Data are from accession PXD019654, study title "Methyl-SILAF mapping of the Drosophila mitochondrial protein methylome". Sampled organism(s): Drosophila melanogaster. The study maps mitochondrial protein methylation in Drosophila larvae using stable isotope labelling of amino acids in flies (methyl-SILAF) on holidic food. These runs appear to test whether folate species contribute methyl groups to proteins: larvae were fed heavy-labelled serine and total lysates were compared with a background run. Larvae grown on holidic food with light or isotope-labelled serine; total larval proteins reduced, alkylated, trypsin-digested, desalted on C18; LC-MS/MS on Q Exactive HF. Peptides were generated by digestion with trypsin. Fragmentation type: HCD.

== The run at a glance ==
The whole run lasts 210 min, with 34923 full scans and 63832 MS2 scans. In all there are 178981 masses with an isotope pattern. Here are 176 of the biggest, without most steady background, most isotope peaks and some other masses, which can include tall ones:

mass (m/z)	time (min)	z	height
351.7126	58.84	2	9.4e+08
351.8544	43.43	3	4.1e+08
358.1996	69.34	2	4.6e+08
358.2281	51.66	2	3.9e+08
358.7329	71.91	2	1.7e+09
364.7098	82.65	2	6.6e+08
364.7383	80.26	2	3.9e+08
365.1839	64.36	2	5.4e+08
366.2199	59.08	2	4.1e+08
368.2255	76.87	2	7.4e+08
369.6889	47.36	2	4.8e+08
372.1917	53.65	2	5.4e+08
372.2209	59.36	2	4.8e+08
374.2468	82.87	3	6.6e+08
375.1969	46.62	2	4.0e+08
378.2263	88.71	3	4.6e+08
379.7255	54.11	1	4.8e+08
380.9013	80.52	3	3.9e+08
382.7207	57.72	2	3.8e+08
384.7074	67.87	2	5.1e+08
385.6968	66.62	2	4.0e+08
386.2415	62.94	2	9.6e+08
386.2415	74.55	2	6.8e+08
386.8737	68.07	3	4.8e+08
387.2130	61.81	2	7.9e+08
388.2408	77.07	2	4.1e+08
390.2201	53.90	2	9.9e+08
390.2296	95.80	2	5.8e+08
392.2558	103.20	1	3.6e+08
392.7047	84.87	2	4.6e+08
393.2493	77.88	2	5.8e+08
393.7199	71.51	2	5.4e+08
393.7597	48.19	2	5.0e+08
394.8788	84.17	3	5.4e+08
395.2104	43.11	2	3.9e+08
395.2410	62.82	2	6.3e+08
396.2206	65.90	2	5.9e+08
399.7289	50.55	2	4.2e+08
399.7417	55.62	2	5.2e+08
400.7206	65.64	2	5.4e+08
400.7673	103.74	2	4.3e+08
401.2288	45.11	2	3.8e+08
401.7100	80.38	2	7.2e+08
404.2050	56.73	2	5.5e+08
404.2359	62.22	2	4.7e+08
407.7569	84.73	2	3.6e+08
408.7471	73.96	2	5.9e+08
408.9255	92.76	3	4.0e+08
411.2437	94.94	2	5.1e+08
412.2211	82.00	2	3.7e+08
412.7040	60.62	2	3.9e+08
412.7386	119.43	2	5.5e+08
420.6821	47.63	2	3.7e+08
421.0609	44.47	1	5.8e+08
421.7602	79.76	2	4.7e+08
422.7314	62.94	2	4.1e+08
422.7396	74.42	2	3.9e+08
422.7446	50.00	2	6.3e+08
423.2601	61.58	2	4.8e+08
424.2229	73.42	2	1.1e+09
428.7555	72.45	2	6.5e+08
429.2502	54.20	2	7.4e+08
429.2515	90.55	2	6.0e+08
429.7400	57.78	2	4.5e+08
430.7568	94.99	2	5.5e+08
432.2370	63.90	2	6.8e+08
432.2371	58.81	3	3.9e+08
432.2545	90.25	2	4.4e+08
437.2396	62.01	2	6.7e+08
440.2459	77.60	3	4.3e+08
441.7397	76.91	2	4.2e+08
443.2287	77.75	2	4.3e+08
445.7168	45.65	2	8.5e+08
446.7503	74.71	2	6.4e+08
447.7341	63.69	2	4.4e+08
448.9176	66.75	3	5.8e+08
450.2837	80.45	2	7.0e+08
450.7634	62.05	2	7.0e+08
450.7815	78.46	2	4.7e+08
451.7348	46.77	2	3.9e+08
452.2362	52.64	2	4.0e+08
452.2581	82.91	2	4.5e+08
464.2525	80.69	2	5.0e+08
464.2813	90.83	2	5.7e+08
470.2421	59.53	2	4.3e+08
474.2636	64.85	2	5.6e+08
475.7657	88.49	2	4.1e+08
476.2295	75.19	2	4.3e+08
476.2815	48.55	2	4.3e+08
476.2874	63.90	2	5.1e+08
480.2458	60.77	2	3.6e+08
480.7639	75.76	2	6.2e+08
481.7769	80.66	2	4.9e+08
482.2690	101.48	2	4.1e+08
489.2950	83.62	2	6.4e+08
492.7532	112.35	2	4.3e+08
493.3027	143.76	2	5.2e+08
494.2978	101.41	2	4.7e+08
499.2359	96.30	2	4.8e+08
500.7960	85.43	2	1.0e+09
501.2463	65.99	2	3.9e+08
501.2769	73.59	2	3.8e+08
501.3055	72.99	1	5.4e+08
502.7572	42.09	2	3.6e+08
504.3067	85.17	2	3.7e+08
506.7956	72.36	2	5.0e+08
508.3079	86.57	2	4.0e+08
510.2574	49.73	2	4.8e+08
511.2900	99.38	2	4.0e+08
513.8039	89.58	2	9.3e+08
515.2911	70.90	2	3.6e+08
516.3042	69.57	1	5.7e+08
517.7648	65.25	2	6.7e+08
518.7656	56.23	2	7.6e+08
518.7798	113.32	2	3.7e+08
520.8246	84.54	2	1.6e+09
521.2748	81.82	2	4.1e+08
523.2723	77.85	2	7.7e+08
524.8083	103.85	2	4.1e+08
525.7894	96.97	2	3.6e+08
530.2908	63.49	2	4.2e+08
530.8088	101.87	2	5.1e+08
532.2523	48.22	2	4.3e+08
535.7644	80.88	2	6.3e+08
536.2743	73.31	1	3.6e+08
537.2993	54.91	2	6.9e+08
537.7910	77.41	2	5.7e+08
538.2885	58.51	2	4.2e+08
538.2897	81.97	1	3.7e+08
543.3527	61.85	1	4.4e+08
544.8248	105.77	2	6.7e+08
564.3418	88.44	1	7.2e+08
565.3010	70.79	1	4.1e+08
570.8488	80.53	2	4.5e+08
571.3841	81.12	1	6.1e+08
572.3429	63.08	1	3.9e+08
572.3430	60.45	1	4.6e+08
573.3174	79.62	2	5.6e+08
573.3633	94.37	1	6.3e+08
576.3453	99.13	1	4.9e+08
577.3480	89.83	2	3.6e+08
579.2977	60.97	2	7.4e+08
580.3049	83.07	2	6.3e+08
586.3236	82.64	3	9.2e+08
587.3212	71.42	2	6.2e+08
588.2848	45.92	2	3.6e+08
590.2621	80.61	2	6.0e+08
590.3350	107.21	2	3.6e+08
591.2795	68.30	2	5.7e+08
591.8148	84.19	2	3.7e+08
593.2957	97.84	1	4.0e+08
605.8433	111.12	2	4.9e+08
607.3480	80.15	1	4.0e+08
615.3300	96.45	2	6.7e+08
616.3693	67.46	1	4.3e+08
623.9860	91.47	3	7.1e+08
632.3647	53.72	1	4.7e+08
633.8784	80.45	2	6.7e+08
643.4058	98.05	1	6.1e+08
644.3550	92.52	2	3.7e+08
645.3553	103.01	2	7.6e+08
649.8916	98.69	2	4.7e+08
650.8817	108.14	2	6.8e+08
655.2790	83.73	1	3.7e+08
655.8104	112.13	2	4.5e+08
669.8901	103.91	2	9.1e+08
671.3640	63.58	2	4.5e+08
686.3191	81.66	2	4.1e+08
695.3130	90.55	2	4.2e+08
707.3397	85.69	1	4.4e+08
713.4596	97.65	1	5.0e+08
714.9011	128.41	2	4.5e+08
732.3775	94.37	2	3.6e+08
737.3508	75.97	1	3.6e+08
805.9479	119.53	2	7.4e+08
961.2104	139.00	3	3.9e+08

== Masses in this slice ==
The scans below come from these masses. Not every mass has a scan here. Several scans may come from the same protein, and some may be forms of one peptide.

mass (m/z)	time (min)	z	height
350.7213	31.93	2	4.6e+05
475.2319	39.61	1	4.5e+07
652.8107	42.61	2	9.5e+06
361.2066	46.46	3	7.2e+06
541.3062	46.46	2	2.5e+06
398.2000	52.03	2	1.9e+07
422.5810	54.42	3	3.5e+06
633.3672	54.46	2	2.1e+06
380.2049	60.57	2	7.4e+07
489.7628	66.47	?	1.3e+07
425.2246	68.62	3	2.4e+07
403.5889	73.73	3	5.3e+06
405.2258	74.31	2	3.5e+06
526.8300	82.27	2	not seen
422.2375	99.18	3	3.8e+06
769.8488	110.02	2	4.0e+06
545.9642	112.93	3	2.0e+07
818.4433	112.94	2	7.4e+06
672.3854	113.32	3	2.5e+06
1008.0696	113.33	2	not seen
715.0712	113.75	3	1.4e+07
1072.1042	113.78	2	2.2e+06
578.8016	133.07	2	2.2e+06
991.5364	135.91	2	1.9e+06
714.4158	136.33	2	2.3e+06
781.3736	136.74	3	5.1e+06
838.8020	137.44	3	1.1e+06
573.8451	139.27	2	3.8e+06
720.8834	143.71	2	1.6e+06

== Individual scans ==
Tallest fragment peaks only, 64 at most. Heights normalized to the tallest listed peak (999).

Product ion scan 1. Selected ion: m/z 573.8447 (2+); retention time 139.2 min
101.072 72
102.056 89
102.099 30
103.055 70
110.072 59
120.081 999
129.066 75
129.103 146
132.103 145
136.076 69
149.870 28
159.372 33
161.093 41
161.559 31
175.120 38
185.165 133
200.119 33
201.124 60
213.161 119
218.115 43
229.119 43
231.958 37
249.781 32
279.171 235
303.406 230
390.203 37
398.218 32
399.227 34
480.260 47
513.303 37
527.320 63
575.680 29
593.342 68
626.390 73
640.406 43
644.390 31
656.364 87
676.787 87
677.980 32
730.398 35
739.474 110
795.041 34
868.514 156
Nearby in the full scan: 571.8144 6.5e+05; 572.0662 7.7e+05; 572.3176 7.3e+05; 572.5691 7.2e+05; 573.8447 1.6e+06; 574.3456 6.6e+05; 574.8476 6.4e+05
Assignments: 132.103 = y1 +L; 279.171 = y2 +F; 213.161 = b2 +VL; 513.303 = b5 +KGD; 626.390 = b6 +I; 739.474 = b7 +L; 868.514 = b8 +E; 390.203 = y3-H2O; 185.165 = a2; 201.124 = int DI-CO; 229.119 = int DI; 399.227 = int GDIL; 102.056 = E immonium; 120.081 = F immonium
Call: VLKGDILEFL
Chance of being right: 0.99
Protein: Dihydrolipoamide acetyltransferase component of pyruvate dehydrogenase complex (Dbct, Q9VXY3)

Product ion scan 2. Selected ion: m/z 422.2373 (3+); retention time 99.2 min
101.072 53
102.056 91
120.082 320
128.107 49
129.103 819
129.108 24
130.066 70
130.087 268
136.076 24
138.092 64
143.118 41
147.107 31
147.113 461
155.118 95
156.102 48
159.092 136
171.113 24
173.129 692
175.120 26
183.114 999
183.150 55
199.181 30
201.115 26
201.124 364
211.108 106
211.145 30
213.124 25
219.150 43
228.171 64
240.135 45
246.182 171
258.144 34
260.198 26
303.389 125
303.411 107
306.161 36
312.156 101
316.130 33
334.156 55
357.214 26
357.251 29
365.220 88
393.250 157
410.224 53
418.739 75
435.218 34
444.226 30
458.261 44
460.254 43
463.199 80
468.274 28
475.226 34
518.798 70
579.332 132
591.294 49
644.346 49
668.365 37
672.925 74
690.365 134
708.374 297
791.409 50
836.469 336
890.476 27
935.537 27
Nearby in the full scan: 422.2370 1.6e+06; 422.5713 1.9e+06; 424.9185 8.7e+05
Assignments: 147.113 = y1 +K; 246.182 = y2 +V; 393.250 = y3 +F; 579.332 = y4 +W; 708.374 = y5 +E; 836.469 = y6 +K; 418.739 = y6(2+); 935.537 = y7 +V; 468.274 = y7(2+); 518.798 = y8(2+) +T; 129.103 = y1-H2O; 130.087 = y1-NH3; 228.171 = y2-H2O; 690.365 = y5-H2O; 410.224 = y6-NH3(2+); 211.108 = b2-H2O; 312.156 = b3-H2O; 668.365 = b6-H2O; 102.056 = a1; 201.124 = a2; 240.135 = int KE-H2O; 258.144 = int KE; 306.161 = int WF-CO; 316.130 = int EW; 334.156 = int WF; 357.214 = int VKE; 444.226 = int KEW; 458.261 = int TVKE; 463.199 = int EWF; 591.294 = int KEWF; 120.082 = F immonium; 159.092 = W immonium
Call: EVTVKEWFVK
Chance of being right: 0.99
Protein: Dihydrolipoamide acetyltransferase component of pyruvate dehydrogenase complex (Dbct, Q9VXY3)

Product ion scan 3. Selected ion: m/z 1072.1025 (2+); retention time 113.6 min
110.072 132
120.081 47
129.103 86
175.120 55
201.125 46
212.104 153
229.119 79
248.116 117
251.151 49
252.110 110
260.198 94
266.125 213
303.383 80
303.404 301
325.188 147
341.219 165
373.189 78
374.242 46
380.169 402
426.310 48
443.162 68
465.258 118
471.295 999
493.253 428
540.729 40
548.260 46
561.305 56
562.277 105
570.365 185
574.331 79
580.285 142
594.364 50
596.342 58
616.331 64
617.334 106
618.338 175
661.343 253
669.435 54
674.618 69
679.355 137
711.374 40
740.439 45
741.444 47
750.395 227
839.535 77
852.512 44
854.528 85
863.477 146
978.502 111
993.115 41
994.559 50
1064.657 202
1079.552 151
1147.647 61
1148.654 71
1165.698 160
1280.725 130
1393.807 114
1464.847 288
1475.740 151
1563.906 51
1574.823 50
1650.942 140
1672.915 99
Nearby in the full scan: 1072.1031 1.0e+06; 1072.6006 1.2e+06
Assignments: 260.198 = y2 +IK; 374.242 = y3 +N; 471.295 = y4 +P; 570.365 = y5 +V; 669.435 = y6 +V; 839.535 = y8 +GL; 1064.657 = y10 +PQ; 1165.698 = y11 +T; 1280.725 = y12 +D; 1393.807 = y13 +I; 1464.847 = y14 +A; 1563.906 = y15 +V; 1650.942 = y16 +S; 266.125 = b3 +GAH; 380.169 = b4 +N; 493.253 = b5 +I; 580.285 = b6 +S; 679.355 = b7 +V; 750.395 = b8 +A; 863.477 = b9 +I; 978.502 = b10 +D; 1079.552 = b11 +T; 1672.915 = b17; 129.103 = y1-H2O; 248.116 = b3-H2O; 562.277 = b6-H2O; 661.343 = b7-H2O; 465.258 = a5; 201.125 = int IS; 212.104 = int PN; 229.119 = int ID; 252.110 = int HN; 325.188 = int PNI; 594.364 = int PQGLVV; 110.072 = H immonium
Call: GAHNISVAIDTPQGLVVPNIK
Chance of being right: 0.99
Protein: Dihydrolipoamide acetyltransferase component of pyruvate dehydrogenase complex (Dbct, Q9VXY3)

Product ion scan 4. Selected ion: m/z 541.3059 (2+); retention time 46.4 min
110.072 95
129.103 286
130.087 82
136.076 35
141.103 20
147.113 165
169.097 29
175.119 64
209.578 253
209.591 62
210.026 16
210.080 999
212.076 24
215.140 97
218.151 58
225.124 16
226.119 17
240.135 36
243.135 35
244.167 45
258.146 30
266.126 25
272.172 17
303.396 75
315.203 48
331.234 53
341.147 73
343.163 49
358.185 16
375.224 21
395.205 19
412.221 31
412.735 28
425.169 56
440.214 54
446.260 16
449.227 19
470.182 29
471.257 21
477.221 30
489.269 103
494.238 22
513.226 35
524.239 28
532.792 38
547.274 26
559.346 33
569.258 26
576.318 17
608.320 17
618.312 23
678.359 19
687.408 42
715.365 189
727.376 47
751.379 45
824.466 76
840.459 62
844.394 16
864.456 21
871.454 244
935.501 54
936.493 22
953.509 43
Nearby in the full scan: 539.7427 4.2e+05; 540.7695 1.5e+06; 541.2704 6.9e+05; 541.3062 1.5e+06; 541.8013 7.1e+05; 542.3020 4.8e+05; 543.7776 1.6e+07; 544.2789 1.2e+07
Assignments: 147.113 = y1 +K; 218.151 = y2 +A; 331.234 = y3 +L; 446.260 = y4 +D; 559.346 = y5 +L; 687.408 = y6 +Q; 824.466 = y7 +H; 412.735 = y7(2+); 953.509 = y8 +E; 258.146 = b2 +KE; 395.205 = b3 +H; 751.379 = b6 +QLD; 864.456 = b7 +L; 935.501 = b8 +A; 129.103 = y1-H2O; 130.087 = y1-NH3; 936.493 = y8-NH3; 240.135 = b2-H2O; 532.792 = precursor-NH3(2+); 494.238 = int HQLD; 110.072 = H immonium
Call: KEHQLDLAK
Chance of being right: 0.99
Protein: Dihydrolipoamide acetyltransferase component of pyruvate dehydrogenase complex (Dbct, Q9VXY3)

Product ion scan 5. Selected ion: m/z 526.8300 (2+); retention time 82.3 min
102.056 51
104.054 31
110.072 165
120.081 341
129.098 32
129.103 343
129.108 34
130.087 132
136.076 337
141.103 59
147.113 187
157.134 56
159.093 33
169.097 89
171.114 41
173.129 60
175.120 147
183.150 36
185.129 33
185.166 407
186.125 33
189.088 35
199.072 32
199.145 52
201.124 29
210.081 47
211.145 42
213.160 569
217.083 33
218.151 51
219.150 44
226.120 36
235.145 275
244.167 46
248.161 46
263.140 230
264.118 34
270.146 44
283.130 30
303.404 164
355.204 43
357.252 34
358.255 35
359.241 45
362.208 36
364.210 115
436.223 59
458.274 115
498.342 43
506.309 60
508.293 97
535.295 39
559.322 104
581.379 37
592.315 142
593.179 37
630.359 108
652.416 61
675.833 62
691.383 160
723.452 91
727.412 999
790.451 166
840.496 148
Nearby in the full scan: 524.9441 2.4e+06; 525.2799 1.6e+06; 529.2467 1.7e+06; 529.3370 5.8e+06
Assignments: 175.120 = y1 +R; 458.274 = y4 +PSV; 559.322 = y5 +T; 630.359 = y6 +A; 727.412 = y7 +P; 364.210 = y7(2+); 840.496 = y8 +I; 213.160 = b2 +VI; 355.204 = y7-H2O(2+); 185.166 = a2; 270.146 = int PAT
Call: VIIPATPSVR
Chance of being right: 0.99
Protein: Dihydrolipoamide acetyltransferase component of pyruvate dehydrogenase complex (Dbct, Q9VXY3)
Probably co-isolated: VYVVGVGMTK [z=2] - 147.113 = y1; 248.161 = y2; 263.140 = b2; 362.208 = b3; 436.223 = y4; 535.295 = y5; 592.315 = y6; 691.383 = y7; 790.451 = y8

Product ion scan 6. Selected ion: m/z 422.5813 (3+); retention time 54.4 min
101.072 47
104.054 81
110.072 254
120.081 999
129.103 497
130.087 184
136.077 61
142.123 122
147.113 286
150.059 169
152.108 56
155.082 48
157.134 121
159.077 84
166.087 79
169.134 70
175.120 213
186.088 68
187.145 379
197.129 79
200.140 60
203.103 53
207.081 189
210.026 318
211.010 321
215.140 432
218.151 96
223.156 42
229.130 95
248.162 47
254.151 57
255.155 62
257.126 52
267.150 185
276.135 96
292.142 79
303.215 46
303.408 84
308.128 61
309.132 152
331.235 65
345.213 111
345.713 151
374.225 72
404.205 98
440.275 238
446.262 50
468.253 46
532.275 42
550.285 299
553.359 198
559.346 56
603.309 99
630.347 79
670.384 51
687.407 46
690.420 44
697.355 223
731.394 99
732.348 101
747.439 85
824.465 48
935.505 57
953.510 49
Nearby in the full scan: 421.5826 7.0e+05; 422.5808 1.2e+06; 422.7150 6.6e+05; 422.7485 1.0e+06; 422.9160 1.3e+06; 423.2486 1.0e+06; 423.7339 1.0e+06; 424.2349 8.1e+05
Compared with scan 4, this peptide measures about 184.12 Da heavier. The peaks in common include that scan's y1, y2, y3, y4, y5, y6, y7 and y8. Shifted by that mass: scan 4's b6 to 935.505 (b8 here).
Assignments: 147.113 = y1 +K; 218.151 = y2 +A; 331.235 = y3 +L; 446.262 = y4 +D; 559.346 = y5 +L; 687.407 = y6 +Q; 824.465 = y7 +H; 953.510 = y8 +E; 935.505 = b8; 468.253 = b8(2+); 129.103 = y1-H2O; 130.087 = y1-NH3; 200.140 = y2-H2O; 670.384 = y6-NH3; 157.134 = a2; 101.072 = Q immonium; 110.072 = H immonium
Call: LAKEHQLDLAK
Chance of being right: 0.99
Protein: Dihydrolipoamide acetyltransferase component of pyruvate dehydrogenase complex (Dbct, Q9VXY3)

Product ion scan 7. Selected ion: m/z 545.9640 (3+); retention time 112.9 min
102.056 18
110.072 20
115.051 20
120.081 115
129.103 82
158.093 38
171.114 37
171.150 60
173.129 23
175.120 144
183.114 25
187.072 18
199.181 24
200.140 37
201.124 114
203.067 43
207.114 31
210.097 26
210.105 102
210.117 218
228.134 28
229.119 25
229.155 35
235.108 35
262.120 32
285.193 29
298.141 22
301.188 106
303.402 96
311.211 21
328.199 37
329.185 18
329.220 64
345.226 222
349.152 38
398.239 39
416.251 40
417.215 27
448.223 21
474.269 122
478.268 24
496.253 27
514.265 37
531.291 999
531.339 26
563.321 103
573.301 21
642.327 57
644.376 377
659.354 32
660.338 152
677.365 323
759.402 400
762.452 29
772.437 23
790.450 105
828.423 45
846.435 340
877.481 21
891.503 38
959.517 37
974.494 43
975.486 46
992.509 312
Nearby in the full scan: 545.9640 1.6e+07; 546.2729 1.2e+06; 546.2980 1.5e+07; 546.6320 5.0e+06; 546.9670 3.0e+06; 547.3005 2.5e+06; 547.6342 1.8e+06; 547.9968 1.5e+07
Assignments: 175.120 = y1 +R; 345.226 = y3 +GI; 474.269 = y4 +E; 531.291 = y5 +G; 644.376 = y6 +I; 759.402 = y7 +D; 846.435 = y8 +S; 959.517 = y9 +L; 329.220 = b3 +KTV; 416.251 = b4 +S; 563.321 = b5 +F; 677.365 = b6 +N; 790.450 = b7 +L; 877.481 = b8 +S; 992.509 = b9 +D; 158.093 = y1-NH3; 328.199 = y3-NH3; 514.265 = y5-NH3; 828.423 = y8-H2O; 311.211 = b3-H2O; 398.239 = b4-H2O; 659.354 = b6-H2O; 660.338 = b6-NH3; 772.437 = b7-H2O; 974.494 = b9-H2O; 975.486 = b9-NH3; 573.301 = b11-NH3(2+); 762.452 = a7; 171.114 = int IG; 173.129 = int TV-CO; 183.114 = int TV-H2O; 187.072 = int GE; 200.140 = int NL-CO; 201.124 = int TV; 203.067 = int SD; 207.114 = int SF-CO; 228.134 = int NL; 229.119 = int DI; 235.108 = int SF; 262.120 = int FN; 349.152 = int SFN; 448.223 = int VSFN; 102.056 = E immonium; 120.081 = F immonium
Call: KTVSFNLSDIGEGIR
Chance of being right: 0.99
Protein: Dihydrolipoamide acetyltransferase component of pyruvate dehydrogenase complex (Dbct, Q9VXY3)

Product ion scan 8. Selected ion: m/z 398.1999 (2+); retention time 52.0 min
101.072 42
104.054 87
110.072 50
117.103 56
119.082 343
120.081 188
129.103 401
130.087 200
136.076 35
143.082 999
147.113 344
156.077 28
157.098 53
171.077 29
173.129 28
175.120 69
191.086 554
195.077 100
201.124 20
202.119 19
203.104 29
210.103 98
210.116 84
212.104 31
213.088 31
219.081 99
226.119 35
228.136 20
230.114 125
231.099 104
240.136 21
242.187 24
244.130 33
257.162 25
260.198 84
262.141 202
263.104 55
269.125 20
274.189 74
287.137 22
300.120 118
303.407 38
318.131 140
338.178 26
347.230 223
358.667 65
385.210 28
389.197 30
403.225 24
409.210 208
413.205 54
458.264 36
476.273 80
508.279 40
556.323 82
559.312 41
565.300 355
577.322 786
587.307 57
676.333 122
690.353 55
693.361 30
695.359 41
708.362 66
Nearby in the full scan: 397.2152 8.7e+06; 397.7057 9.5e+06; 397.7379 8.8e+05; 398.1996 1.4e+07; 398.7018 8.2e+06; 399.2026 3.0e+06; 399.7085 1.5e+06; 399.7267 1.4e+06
Assignments: 147.113 = y1 +K; 260.198 = y2 +L; 347.230 = y3 +S; 476.273 = y4 +E; 577.322 = y5 +T; 708.362 = y6 +M; 219.081 = b2 +SM; 129.103 = y1-H2O; 130.087 = y1-NH3; 242.187 = y2-H2O; 458.264 = y4-H2O; 559.312 = y5-H2O; 690.353 = y6-H2O; 191.086 = a2; 389.197 = precursor-H2O(2+); 300.120 = int TES-H2O; 318.131 = int TES; 104.054 = M immonium
Call: SMTESLK
Chance of being right: 0.99
Protein: Dihydrolipoamide acetyltransferase component of pyruvate dehydrogenase complex (Dbct, Q9VXY3)

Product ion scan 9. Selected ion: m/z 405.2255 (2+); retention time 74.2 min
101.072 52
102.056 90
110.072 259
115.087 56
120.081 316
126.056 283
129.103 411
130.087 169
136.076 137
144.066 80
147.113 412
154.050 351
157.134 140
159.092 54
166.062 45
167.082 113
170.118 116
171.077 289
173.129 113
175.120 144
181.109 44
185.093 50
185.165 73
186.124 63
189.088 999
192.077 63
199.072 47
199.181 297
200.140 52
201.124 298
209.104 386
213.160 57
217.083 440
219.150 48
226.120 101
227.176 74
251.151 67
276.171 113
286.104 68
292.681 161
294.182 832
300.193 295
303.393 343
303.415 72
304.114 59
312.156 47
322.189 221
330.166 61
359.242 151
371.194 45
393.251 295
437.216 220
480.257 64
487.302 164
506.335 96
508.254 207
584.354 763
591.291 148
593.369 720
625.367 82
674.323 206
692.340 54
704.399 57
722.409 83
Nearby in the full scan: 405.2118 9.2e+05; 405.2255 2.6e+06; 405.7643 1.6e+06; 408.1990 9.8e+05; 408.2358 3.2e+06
Assignments: 147.113 = y1 +K; 294.182 = y2 +F; 393.251 = y3 +V; 506.335 = y4 +L; 593.369 = y5 +S; 722.409 = y6 +E; 217.083 = b2 +SE; 304.114 = b3 +S; 129.103 = y1-H2O; 130.087 = y1-NH3; 276.171 = y2-H2O; 704.399 = y6-H2O; 199.072 = b2-H2O; 286.104 = b3-H2O; 189.088 = a2; 300.193 = int SLV; 312.156 = int ESL-H2O; 330.166 = int ESL; 102.056 = E immonium; 120.081 = F immonium
Call: SESLVFK
Chance of being right: 0.99
Protein: Dihydrolipoamide acetyltransferase component of pyruvate dehydrogenase complex (Dbct, Q9VXY3)

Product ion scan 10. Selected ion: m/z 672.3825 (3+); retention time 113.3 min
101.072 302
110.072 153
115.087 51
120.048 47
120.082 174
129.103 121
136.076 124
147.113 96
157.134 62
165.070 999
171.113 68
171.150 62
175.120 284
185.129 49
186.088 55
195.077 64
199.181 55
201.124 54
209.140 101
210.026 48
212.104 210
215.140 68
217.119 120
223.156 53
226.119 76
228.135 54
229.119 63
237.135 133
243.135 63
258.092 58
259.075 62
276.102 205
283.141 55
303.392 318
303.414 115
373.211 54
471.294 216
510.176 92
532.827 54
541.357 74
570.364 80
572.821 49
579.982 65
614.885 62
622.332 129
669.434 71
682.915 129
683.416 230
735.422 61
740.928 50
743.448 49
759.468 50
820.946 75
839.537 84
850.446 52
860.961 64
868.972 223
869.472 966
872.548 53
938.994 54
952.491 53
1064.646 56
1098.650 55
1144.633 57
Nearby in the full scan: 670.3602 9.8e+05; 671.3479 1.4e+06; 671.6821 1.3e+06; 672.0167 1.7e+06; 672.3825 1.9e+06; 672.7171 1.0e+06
Compared with scan 3, this peptide measures about 128.06 Da lighter. Recurring here: scan 3's y4, y5, y6, y8 and y10. Shifted by that mass: that scan's b8 to 622.332 (b6 here), b9 to 735.422 (b7 here), b10 to 850.446 (b8 here).
Assignments: 147.113 = y1 +K; 471.294 = y4 +PNI; 570.364 = y5 +V; 669.434 = y6 +V; 839.537 = y8 +GL; 1064.646 = y10 +PQ; 532.827 = y10(2+); 622.332 = b6; 735.422 = b7 +I; 850.446 = b8 +D; 129.103 = y1-H2O; 869.472 = b17-H2O(2+); 283.141 = int PQG; 101.072 = Q immonium; 110.072 = H immonium
Call: HNISVAIDTPQGLVVPNIK
Chance of being right: 0.99
Protein: Dihydrolipoamide acetyltransferase component of pyruvate dehydrogenase complex (Dbct, Q9VXY3)

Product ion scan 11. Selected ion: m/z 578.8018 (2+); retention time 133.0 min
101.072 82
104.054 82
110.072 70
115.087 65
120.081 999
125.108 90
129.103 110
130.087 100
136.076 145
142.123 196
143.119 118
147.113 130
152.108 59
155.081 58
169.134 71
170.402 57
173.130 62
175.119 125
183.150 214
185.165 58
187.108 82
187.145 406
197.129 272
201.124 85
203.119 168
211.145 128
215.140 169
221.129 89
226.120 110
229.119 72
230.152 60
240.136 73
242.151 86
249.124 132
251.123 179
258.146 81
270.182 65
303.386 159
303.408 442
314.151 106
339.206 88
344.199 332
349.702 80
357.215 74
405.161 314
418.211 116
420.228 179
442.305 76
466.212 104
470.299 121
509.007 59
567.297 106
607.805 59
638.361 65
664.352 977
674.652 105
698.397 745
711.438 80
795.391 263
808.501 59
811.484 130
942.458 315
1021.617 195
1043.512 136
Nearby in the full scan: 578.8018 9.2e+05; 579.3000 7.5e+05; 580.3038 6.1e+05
Assignments: 147.113 = y1 +K; 420.228 = y3 +C[+57.0215]I; 567.297 = y4 +F; 664.352 = y5 +P; 795.391 = y6 +M; 942.458 = y7 +F; 1043.512 = y8 +T; 215.140 = b2 +LT; 129.103 = y1-H2O; 130.087 = y1-NH3; 197.129 = b2-H2O; 344.199 = b3-H2O; 187.145 = a2; 221.129 = int TF-CO; 249.124 = int TF; 405.161 = int PFC[+57.0215]; 104.054 = M immonium; 120.081 = F immonium
Call: LTFMPFC[+57.0215]IK
Chance of being right: 0.99
Protein: Dihydrolipoamide acetyltransferase component of pyruvate dehydrogenase complex (Dbct, Q9VXY3)

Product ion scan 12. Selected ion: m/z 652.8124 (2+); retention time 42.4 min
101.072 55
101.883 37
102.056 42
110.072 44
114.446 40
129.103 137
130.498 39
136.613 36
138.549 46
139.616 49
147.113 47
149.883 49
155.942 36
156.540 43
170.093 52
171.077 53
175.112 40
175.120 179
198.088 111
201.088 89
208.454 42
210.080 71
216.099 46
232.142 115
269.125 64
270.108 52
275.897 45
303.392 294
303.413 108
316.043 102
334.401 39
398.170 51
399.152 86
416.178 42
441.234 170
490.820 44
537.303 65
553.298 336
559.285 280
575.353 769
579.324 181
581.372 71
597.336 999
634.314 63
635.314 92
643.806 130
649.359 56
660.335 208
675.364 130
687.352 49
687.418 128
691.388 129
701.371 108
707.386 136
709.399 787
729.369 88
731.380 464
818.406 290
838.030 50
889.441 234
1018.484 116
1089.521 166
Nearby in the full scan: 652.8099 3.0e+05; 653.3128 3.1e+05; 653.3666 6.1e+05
Assignments: 175.120 = y1 +R; 232.142 = y2 +G; 559.285 = y5 +PTE; 660.335 = y6 +T; 818.406 = y8 +SA; 889.441 = y9 +A; 1018.484 = y10 +E; 1089.521 = y11 +A; 216.099 = b2 +QS; 416.178 = b4 +AE; 198.088 = b2-H2O; 269.125 = b3-H2O; 270.108 = b3-NH3; 398.170 = b4-H2O; 399.152 = b4-NH3; 101.072 = a1; 643.806 = precursor-H2O(2+); 102.056 = E immonium
Call: QSAEASATPTEGR
Chance of being right: 0.99
Protein: Dihydrolipoamide acetyltransferase component of pyruvate dehydrogenase complex (Dbct, Q9VXY3)

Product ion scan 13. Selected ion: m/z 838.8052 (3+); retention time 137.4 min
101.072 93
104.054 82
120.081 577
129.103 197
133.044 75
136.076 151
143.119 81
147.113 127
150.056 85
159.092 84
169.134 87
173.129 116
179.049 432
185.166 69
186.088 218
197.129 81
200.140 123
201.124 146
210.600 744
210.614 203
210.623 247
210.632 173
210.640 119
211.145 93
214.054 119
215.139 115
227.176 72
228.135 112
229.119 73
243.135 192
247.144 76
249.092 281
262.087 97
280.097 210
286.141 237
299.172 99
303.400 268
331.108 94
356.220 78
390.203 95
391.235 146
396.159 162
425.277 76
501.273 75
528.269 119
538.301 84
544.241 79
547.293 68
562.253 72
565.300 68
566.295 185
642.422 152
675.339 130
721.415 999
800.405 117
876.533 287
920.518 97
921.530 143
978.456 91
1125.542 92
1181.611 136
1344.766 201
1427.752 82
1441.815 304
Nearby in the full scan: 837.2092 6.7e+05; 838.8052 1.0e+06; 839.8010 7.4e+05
Assignments: 147.113 = y1 +K; 642.422 = y6; 876.533 = y8 +PH; 1344.766 = y13; 1441.815 = y14 +P; 721.415 = y14(2+); 286.141 = b3 +GDI; 528.269 = b5 +LE; 675.339 = b6 +F; 129.103 = y1-H2O; 200.140 = y2-H2O; 201.124 = y2-NH3; 299.172 = int LGQ; 356.220 = int ILE; 390.203 = int LEF; 425.277 = int PTLL; 566.295 = int PPGTNV; 101.072 = Q immonium; 120.081 = F immonium
Call: GDILEFLGQVPPGTNVPHPTLLAK selected as M+1
Chance of being right: 0.85
Protein: Dihydrolipoamide acetyltransferase component of pyruvate dehydrogenase complex (Dbct, Q9VXY3)

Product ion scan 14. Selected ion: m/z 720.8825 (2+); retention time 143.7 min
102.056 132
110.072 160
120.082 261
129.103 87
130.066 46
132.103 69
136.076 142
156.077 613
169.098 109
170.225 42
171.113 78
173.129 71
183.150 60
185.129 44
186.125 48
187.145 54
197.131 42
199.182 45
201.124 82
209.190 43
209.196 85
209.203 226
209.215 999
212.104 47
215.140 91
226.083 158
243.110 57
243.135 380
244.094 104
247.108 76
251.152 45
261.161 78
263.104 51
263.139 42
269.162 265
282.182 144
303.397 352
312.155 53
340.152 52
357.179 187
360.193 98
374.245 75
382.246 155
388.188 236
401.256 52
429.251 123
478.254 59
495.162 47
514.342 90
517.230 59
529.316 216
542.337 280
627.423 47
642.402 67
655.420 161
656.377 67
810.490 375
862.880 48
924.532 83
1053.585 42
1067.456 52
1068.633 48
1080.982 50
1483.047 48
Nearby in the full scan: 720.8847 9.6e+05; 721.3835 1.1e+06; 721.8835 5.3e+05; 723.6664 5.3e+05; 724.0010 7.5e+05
Assignments: 156.077 = y1 +H; 269.162 = y2 +L; 382.246 = y3 +L; 529.316 = y4 +F; 642.402 = y5 +L; 810.490 = y7 +PA; 924.532 = y8 +N; 1053.585 = y9 +E; 388.188 = b3 +[-17.0265]-QYL; 517.230 = b4 +E; 251.152 = y2-H2O; 247.108 = a2; 360.193 = a3; 282.182 = int PAL; 357.179 = int LEN; 374.245 = int LFL; 429.251 = int PALF; 542.337 = int PALFL; 655.420 = int PALFLL; 102.056 = E immonium; 110.072 = H immonium; 120.082 = F immonium; 136.076 = Y immonium
Call: [-17.0265]-QYLENPALFLLH
Chance of being right: 0.99
Protein: Dihydrolipoamide acetyltransferase component of pyruvate dehydrogenase complex (Dbct, Q9VXY3)

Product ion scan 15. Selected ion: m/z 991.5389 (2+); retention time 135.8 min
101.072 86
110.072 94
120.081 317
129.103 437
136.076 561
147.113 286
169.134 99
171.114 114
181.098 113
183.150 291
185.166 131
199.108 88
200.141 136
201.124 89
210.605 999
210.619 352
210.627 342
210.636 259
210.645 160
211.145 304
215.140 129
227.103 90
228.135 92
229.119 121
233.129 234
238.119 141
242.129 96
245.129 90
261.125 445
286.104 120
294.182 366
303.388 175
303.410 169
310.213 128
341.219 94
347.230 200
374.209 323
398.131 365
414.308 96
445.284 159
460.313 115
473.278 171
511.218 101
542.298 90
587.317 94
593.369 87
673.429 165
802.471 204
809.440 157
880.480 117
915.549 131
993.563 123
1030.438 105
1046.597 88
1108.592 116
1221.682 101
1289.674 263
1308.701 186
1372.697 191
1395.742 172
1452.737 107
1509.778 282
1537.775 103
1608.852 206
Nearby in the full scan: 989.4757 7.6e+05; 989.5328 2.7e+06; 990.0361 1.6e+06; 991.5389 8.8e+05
Compared with scan 9, the neutral mass is about 1172.63 Da heavier. Recurring here: that scan's y1, y2 and y5.
Assignments: 147.113 = y1 +K; 294.182 = y2 +F; 593.369 = y5 +SLV; 809.440 = y7 +SE; 880.480 = y8 +A; 993.563 = y9 +L; 1108.592 = y10 +D; 1221.682 = y11 +L; 1308.701 = y12 +S; 1395.742 = y13 +S; 1509.778 = y14 +N; 1608.852 = y15 +V; 261.125 = b2 +YP; 374.209 = b3 +I; 473.278 = b4 +V; 587.317 = b5 +N; 129.103 = y1-H2O; 233.129 = a2; 445.284 = a4; 310.213 = int PIV; 120.081 = F immonium; 136.076 = Y immonium
Call: YPIVNSSLDLASESLVFK
Chance of being right: 0.90
Protein: Dihydrolipoamide acetyltransferase component of pyruvate dehydrogenase complex (Dbct, Q9VXY3)

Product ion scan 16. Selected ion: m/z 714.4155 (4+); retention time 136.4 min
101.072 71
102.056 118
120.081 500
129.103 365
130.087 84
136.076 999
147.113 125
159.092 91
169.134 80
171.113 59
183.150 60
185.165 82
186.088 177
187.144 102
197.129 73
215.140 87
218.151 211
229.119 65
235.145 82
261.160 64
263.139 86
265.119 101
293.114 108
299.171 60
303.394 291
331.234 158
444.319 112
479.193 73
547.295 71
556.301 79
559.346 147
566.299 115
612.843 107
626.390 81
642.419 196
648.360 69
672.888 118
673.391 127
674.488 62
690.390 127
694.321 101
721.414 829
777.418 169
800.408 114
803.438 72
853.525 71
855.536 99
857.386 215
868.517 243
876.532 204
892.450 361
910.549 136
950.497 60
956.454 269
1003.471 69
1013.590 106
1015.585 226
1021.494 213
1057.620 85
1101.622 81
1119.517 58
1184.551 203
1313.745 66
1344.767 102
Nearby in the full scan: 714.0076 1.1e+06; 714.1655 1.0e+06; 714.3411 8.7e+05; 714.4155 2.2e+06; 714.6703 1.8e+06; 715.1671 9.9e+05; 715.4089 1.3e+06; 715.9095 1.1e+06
Assignments: 147.113 = y1 +K; 218.151 = y2 +A; 331.234 = y3 +L; 444.319 = y4 +L; 642.419 = y6 +PT; 876.532 = y8 +PH; 1344.767 = y13; 672.888 = y13(2+); 721.414 = y14(2+) +P; 626.390 = b6; 868.517 = b8 +LE; 1015.585 = b9 +F; 1313.745 = b12 +LGQ; 129.103 = y1-H2O; 130.087 = y1-NH3; 185.165 = a2; 299.171 = int LGQ; 566.299 = int PPGTNV; 101.072 = Q immonium; 102.056 = E immonium; 120.081 = F immonium; 673.391 = y13(2+) M+1
Call: VLKGDILEFLGQVPPGTNVPHPTLLAK selected as M+1
Chance of being right: 0.90
Protein: Dihydrolipoamide acetyltransferase component of pyruvate dehydrogenase complex (Dbct, Q9VXY3)

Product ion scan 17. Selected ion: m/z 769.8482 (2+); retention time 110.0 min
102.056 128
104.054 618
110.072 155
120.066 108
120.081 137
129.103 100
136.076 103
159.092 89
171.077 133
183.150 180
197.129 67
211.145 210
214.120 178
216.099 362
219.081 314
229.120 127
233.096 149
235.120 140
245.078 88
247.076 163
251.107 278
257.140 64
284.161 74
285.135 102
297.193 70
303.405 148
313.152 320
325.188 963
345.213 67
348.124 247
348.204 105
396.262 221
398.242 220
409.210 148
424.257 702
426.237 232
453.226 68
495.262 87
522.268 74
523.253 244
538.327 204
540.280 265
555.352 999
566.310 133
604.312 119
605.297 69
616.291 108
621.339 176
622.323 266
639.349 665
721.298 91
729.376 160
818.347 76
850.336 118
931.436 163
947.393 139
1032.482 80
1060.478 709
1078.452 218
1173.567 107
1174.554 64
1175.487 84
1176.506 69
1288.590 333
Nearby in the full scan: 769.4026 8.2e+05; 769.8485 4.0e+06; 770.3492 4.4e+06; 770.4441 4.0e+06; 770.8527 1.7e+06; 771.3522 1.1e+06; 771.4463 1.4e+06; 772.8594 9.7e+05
Assignments: 120.066 = y1 +T; 251.107 = y2 +M; 211.145 = b2 +IP; 348.204 = b3 +H; 566.310 = b5 +FA; 729.376 = b6 +Y; 931.436 = b8 +SD; 1060.478 = b9 +E; 1173.567 = b10 +I; 1288.590 = b11 +D; 102.056 = y1-H2O; 233.096 = y2-H2O; 348.124 = y3-H2O; 183.150 = a2; 1032.482 = a9; 453.226 = int PHFA; 616.291 = int PHFAY; 104.054 = M immonium; 110.072 = H immonium; 120.081 = F immonium; 136.076 = Y immonium
Call: IPHFAYSDEIDMT
Chance of being right: 0.99
Protein: Dihydrolipoamide acetyltransferase component of pyruvate dehydrogenase complex (Dbct, Q9VXY3)

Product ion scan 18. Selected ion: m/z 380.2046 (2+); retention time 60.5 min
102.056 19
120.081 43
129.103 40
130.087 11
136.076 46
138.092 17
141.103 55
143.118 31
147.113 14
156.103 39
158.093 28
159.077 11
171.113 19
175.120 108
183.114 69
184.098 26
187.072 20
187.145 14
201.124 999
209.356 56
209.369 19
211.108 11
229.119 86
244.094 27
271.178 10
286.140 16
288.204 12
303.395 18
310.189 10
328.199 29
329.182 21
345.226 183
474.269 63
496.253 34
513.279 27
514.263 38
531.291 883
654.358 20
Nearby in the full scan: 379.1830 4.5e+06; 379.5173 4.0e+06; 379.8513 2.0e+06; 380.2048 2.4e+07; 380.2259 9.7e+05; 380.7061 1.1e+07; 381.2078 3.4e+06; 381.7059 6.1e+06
Assignments: 175.120 = y1 +R; 288.204 = y2 +I; 345.226 = y3 +G; 474.269 = y4 +E; 531.291 = y5 +G; 229.119 = b2 +DL; 286.140 = b3 +G; 158.093 = y1-NH3; 271.178 = y2-NH3; 328.199 = y3-NH3; 513.279 = y5-H2O; 514.263 = y5-NH3; 211.108 = b2-H2O; 201.124 = a2; 143.118 = int LG-CO; 159.077 = int GE-CO; 171.113 = int LG; 187.072 = int GE; 244.094 = int GEG; 102.056 = E immonium
Call: DLGEGIR
Chance of being right: 0.50
Could also be: DIGEGIR, probability 0.50
Protein: Dihydrolipoamide acetyltransferase component of pyruvate dehydrogenase complex (Dbct, Q9VXY3)

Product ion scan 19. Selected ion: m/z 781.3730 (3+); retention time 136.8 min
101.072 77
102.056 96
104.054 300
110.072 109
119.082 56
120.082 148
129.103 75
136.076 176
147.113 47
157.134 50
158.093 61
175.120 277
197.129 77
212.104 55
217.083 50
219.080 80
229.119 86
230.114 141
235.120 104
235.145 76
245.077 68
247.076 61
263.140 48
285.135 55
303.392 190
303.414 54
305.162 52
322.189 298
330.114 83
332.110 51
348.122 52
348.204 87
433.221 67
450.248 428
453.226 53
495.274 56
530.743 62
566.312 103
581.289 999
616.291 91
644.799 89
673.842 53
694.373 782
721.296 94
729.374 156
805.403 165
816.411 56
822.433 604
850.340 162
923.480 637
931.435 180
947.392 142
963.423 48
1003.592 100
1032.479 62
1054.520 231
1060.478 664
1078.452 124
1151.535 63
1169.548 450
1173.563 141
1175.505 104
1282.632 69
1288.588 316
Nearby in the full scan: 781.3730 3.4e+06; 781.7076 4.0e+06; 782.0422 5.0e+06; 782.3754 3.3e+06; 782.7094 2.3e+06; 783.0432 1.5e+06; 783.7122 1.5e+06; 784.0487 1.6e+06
Relative to scan 17, this peptide measures about 803.42 Da heavier. The peaks in common include scan 17's b3, b5, b6, b8, b9, b10 and b11. Shifted by that mass: that scan's y1 to 923.480 (y7 here), y2 to 1054.520 (y8 here).
Assignments: 175.120 = y1 +R; 322.189 = y2 +F; 450.248 = y3 +Q; 581.289 = y4 +M; 694.373 = y5 +L; 822.433 = y6 +Q; 923.480 = y7 +T; 1054.520 = y8 +M; 1169.548 = y9 +D; 1282.632 = y10 +I; 348.204 = b3 +IPH; 495.274 = b4 +F; 566.312 = b5 +A; 729.374 = b6 +Y; 816.411 = b7 +S; 931.435 = b8 +D; 1060.478 = b9 +E; 530.743 = b9(2+); 1173.563 = b10 +I; 1288.588 = b11 +D; 644.799 = b11(2+); 158.093 = y1-NH3; 305.162 = y2-NH3; 433.221 = y3-NH3; 805.403 = y6-NH3; 1151.535 = y9-H2O; 1032.479 = a9; 212.104 = int TQ-H2O; 217.083 = int DE-CO; 219.080 = int DM-CO; 229.119 = int ID; 230.114 = int TQ; 235.120 = int PH; 245.077 = int DE; 247.076 = int DM; 285.135 = int HF; 330.114 = int DMT-H2O; 332.110 = int SDE; 348.122 = int DMT; 453.226 = int PHFA; 616.291 = int PHFAY; 101.072 = Q immonium; 102.056 = E immonium; 104.054 = M immonium; 110.072 = H immonium; 120.082 = F immonium; 136.076 = Y immonium
Call: IPHFAYSDEIDMTQLMQFR
Chance of being right: 0.99
Protein: Dihydrolipoamide acetyltransferase component of pyruvate dehydrogenase complex (Dbct, Q9VXY3)

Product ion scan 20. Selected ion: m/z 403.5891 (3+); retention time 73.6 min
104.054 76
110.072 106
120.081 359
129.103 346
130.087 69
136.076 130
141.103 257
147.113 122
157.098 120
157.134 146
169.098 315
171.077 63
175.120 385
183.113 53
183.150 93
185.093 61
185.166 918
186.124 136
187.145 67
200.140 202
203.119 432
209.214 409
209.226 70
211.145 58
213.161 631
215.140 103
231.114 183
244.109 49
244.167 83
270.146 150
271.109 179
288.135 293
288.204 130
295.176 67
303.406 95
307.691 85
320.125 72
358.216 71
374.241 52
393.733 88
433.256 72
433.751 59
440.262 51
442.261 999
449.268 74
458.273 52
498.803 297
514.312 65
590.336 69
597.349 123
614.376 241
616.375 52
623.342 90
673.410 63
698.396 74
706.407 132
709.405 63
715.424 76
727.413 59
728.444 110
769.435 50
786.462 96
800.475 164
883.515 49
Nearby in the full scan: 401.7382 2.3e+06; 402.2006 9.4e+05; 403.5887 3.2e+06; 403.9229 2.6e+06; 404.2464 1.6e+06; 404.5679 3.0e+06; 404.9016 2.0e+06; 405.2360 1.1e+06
Against scan 5, this peptide measures about 156.10 Da heavier. Recurring here: scan 5's b2 and y1. Moved by the same mass, divided by the ion's charge: scan 5's y4 to 614.376 (y5 here), y5 to 715.424 (y6 here), y6 to 786.462 (y7 here), y7 to 883.515 (y8 here), y7(2+) to 442.261 (y8(2+) here).
Assignments: 175.120 = y1 +R; 614.376 = y5; 307.691 = y5(2+); 715.424 = y6 +T; 358.216 = y6(2+); 786.462 = y7 +A; 393.733 = y7(2+); 883.515 = y8 +P; 442.261 = y8(2+); 295.176 = y8(3+); 498.803 = y9(2+) +I; 213.161 = b2 +VI; 597.349 = y5-NH3; 698.396 = y6-NH3; 769.435 = y7-NH3; 433.256 = y8-H2O(2+); 433.751 = y8-NH3(2+); 185.166 = a2; 141.103 = int PA-CO; 157.098 = int PS-CO; 169.098 = int PA; 183.150 = int IP-CO; 185.093 = int PS; 211.145 = int IP; 270.146 = int PAT; 440.262 = int PSVR
Call: VIIPATPSVRR
Chance of being right: 0.99
Protein: Dihydrolipoamide acetyltransferase component of pyruvate dehydrogenase complex (Dbct, Q9VXY3)

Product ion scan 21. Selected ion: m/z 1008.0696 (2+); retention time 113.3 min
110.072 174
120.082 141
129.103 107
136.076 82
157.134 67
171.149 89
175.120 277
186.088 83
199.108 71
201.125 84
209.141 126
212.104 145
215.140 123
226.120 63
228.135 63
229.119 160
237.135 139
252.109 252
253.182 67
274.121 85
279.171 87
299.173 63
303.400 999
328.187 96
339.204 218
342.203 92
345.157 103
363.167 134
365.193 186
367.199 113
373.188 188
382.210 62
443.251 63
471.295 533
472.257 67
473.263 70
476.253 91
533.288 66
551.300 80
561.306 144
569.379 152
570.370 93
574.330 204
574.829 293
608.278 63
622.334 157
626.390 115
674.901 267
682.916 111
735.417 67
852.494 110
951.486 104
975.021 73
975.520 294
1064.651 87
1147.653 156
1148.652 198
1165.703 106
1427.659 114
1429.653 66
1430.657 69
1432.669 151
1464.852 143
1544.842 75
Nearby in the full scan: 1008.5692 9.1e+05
Same neutral mass as scan 10, in a different charge state and at about the same time. Recurring here: that scan's b6, b7, y4, y5 and y10.
Assignments: 471.295 = y4; 570.370 = y5 +V; 1064.651 = y10; 1165.703 = y11 +T; 1464.852 = y14 +AID; 252.109 = b2 +HN; 365.193 = b3 +I; 551.300 = b5 +SV; 622.334 = b6 +A; 735.417 = b7 +I; 951.486 = b9 +DT; 476.253 = b9(2+); 1544.842 = b15; 129.103 = y1-H2O; 1148.652 = y11-NH3; 574.829 = y11-NH3(2+); 533.288 = b5-H2O; 299.173 = int QGL; 110.072 = H immonium
Call: HNISVAIDTPQGLVVPNIK
Chance of being right: 0.99
Protein: Dihydrolipoamide acetyltransferase component of pyruvate dehydrogenase complex (Dbct, Q9VXY3)

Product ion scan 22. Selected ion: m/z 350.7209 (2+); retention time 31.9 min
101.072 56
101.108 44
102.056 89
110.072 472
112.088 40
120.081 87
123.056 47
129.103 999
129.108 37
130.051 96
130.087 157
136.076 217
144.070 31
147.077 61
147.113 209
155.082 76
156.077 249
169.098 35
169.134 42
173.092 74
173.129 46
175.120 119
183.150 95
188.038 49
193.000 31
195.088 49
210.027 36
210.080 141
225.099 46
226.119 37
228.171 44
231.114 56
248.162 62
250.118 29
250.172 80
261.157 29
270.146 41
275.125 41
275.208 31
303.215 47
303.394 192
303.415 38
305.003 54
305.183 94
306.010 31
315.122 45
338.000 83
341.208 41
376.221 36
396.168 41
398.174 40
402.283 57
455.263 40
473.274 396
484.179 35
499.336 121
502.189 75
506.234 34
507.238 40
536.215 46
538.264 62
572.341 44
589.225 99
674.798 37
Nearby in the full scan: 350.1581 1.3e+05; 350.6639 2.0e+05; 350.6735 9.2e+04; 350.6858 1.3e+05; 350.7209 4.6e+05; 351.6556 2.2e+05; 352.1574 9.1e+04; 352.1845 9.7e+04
Assignments: 147.113 = y1 +K; 305.183 = y3 +TG; 376.221 = y4 +A; 473.274 = y5 +P; 572.341 = y6 +V; 228.171 = b2 +KV; 129.103 = y1-H2O; 130.087 = y1-NH3; 455.263 = y5-H2O; 101.108 = a1
Call: KVPATGK
Chance of being right: 0.98
Protein: Dihydrolipoamide acetyltransferase component of pyruvate dehydrogenase complex (Dbct, Q9VXY3)

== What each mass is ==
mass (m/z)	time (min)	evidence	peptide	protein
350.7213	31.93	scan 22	KVPATGK	Dbct
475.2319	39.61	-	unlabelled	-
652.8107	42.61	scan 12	QSAEASATPTEGR	Dbct
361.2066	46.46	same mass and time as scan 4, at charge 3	KEHQLDLAK	Dbct
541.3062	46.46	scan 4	KEHQLDLAK	Dbct
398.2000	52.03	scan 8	SMTESLK	Dbct
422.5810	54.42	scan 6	LAKEHQLDLAK	Dbct
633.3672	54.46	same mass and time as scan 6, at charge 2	LAKEHQLDLAK	Dbct
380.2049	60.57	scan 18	DLGEGIR (I or L uncertain)	Dbct
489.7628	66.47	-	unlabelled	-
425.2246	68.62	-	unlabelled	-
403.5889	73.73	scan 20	VIIPATPSVRR	Dbct
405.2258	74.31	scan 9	SESLVFK	Dbct
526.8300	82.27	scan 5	VIIPATPSVR	Dbct
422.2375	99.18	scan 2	EVTVKEWFVK	Dbct
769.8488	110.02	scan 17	IPHFAYSDEIDMT	Dbct
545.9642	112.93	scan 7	KTVSFNLSDIGEGIR	Dbct
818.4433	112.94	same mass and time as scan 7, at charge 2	KTVSFNLSDIGEGIR	Dbct
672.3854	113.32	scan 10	HNISVAIDTPQGLVVPNIK	Dbct
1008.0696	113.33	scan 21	HNISVAIDTPQGLVVPNIK	Dbct
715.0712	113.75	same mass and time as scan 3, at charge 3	GAHNISVAIDTPQGLVVPNIK	Dbct
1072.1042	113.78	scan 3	GAHNISVAIDTPQGLVVPNIK	Dbct
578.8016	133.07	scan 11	LTFMPFC[+57.0215]IK	Dbct
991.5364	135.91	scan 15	YPIVNSSLDLASESLVFK	Dbct
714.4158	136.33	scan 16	VLKGDILEFLGQVPPGTNVPHPTLLAK selected as M+1	Dbct
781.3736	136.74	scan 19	IPHFAYSDEIDMTQLMQFR	Dbct
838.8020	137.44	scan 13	GDILEFLGQVPPGTNVPHPTLLAK selected as M+1	Dbct
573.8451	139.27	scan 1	VLKGDILEFL	Dbct
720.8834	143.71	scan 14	[-17.0265]-QYLENPALFLLH	Dbct

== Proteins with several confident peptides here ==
- Scans 1, 2, 3, 4, 5, 6, 7, 8, 9, 10, 11, 12, 13, 14, 15, 16, 17, 18, 19, 20, 21 and 22: 21 peptides of Dihydrolipoamide acetyltransferase component of pyruvate dehydrogenase complex (Dbct, Q9VXY3). These scans cover residues 37-61, 145-185, 189-215, 247-272, 287-295, 304-342 and 451-462 of its 462 residues.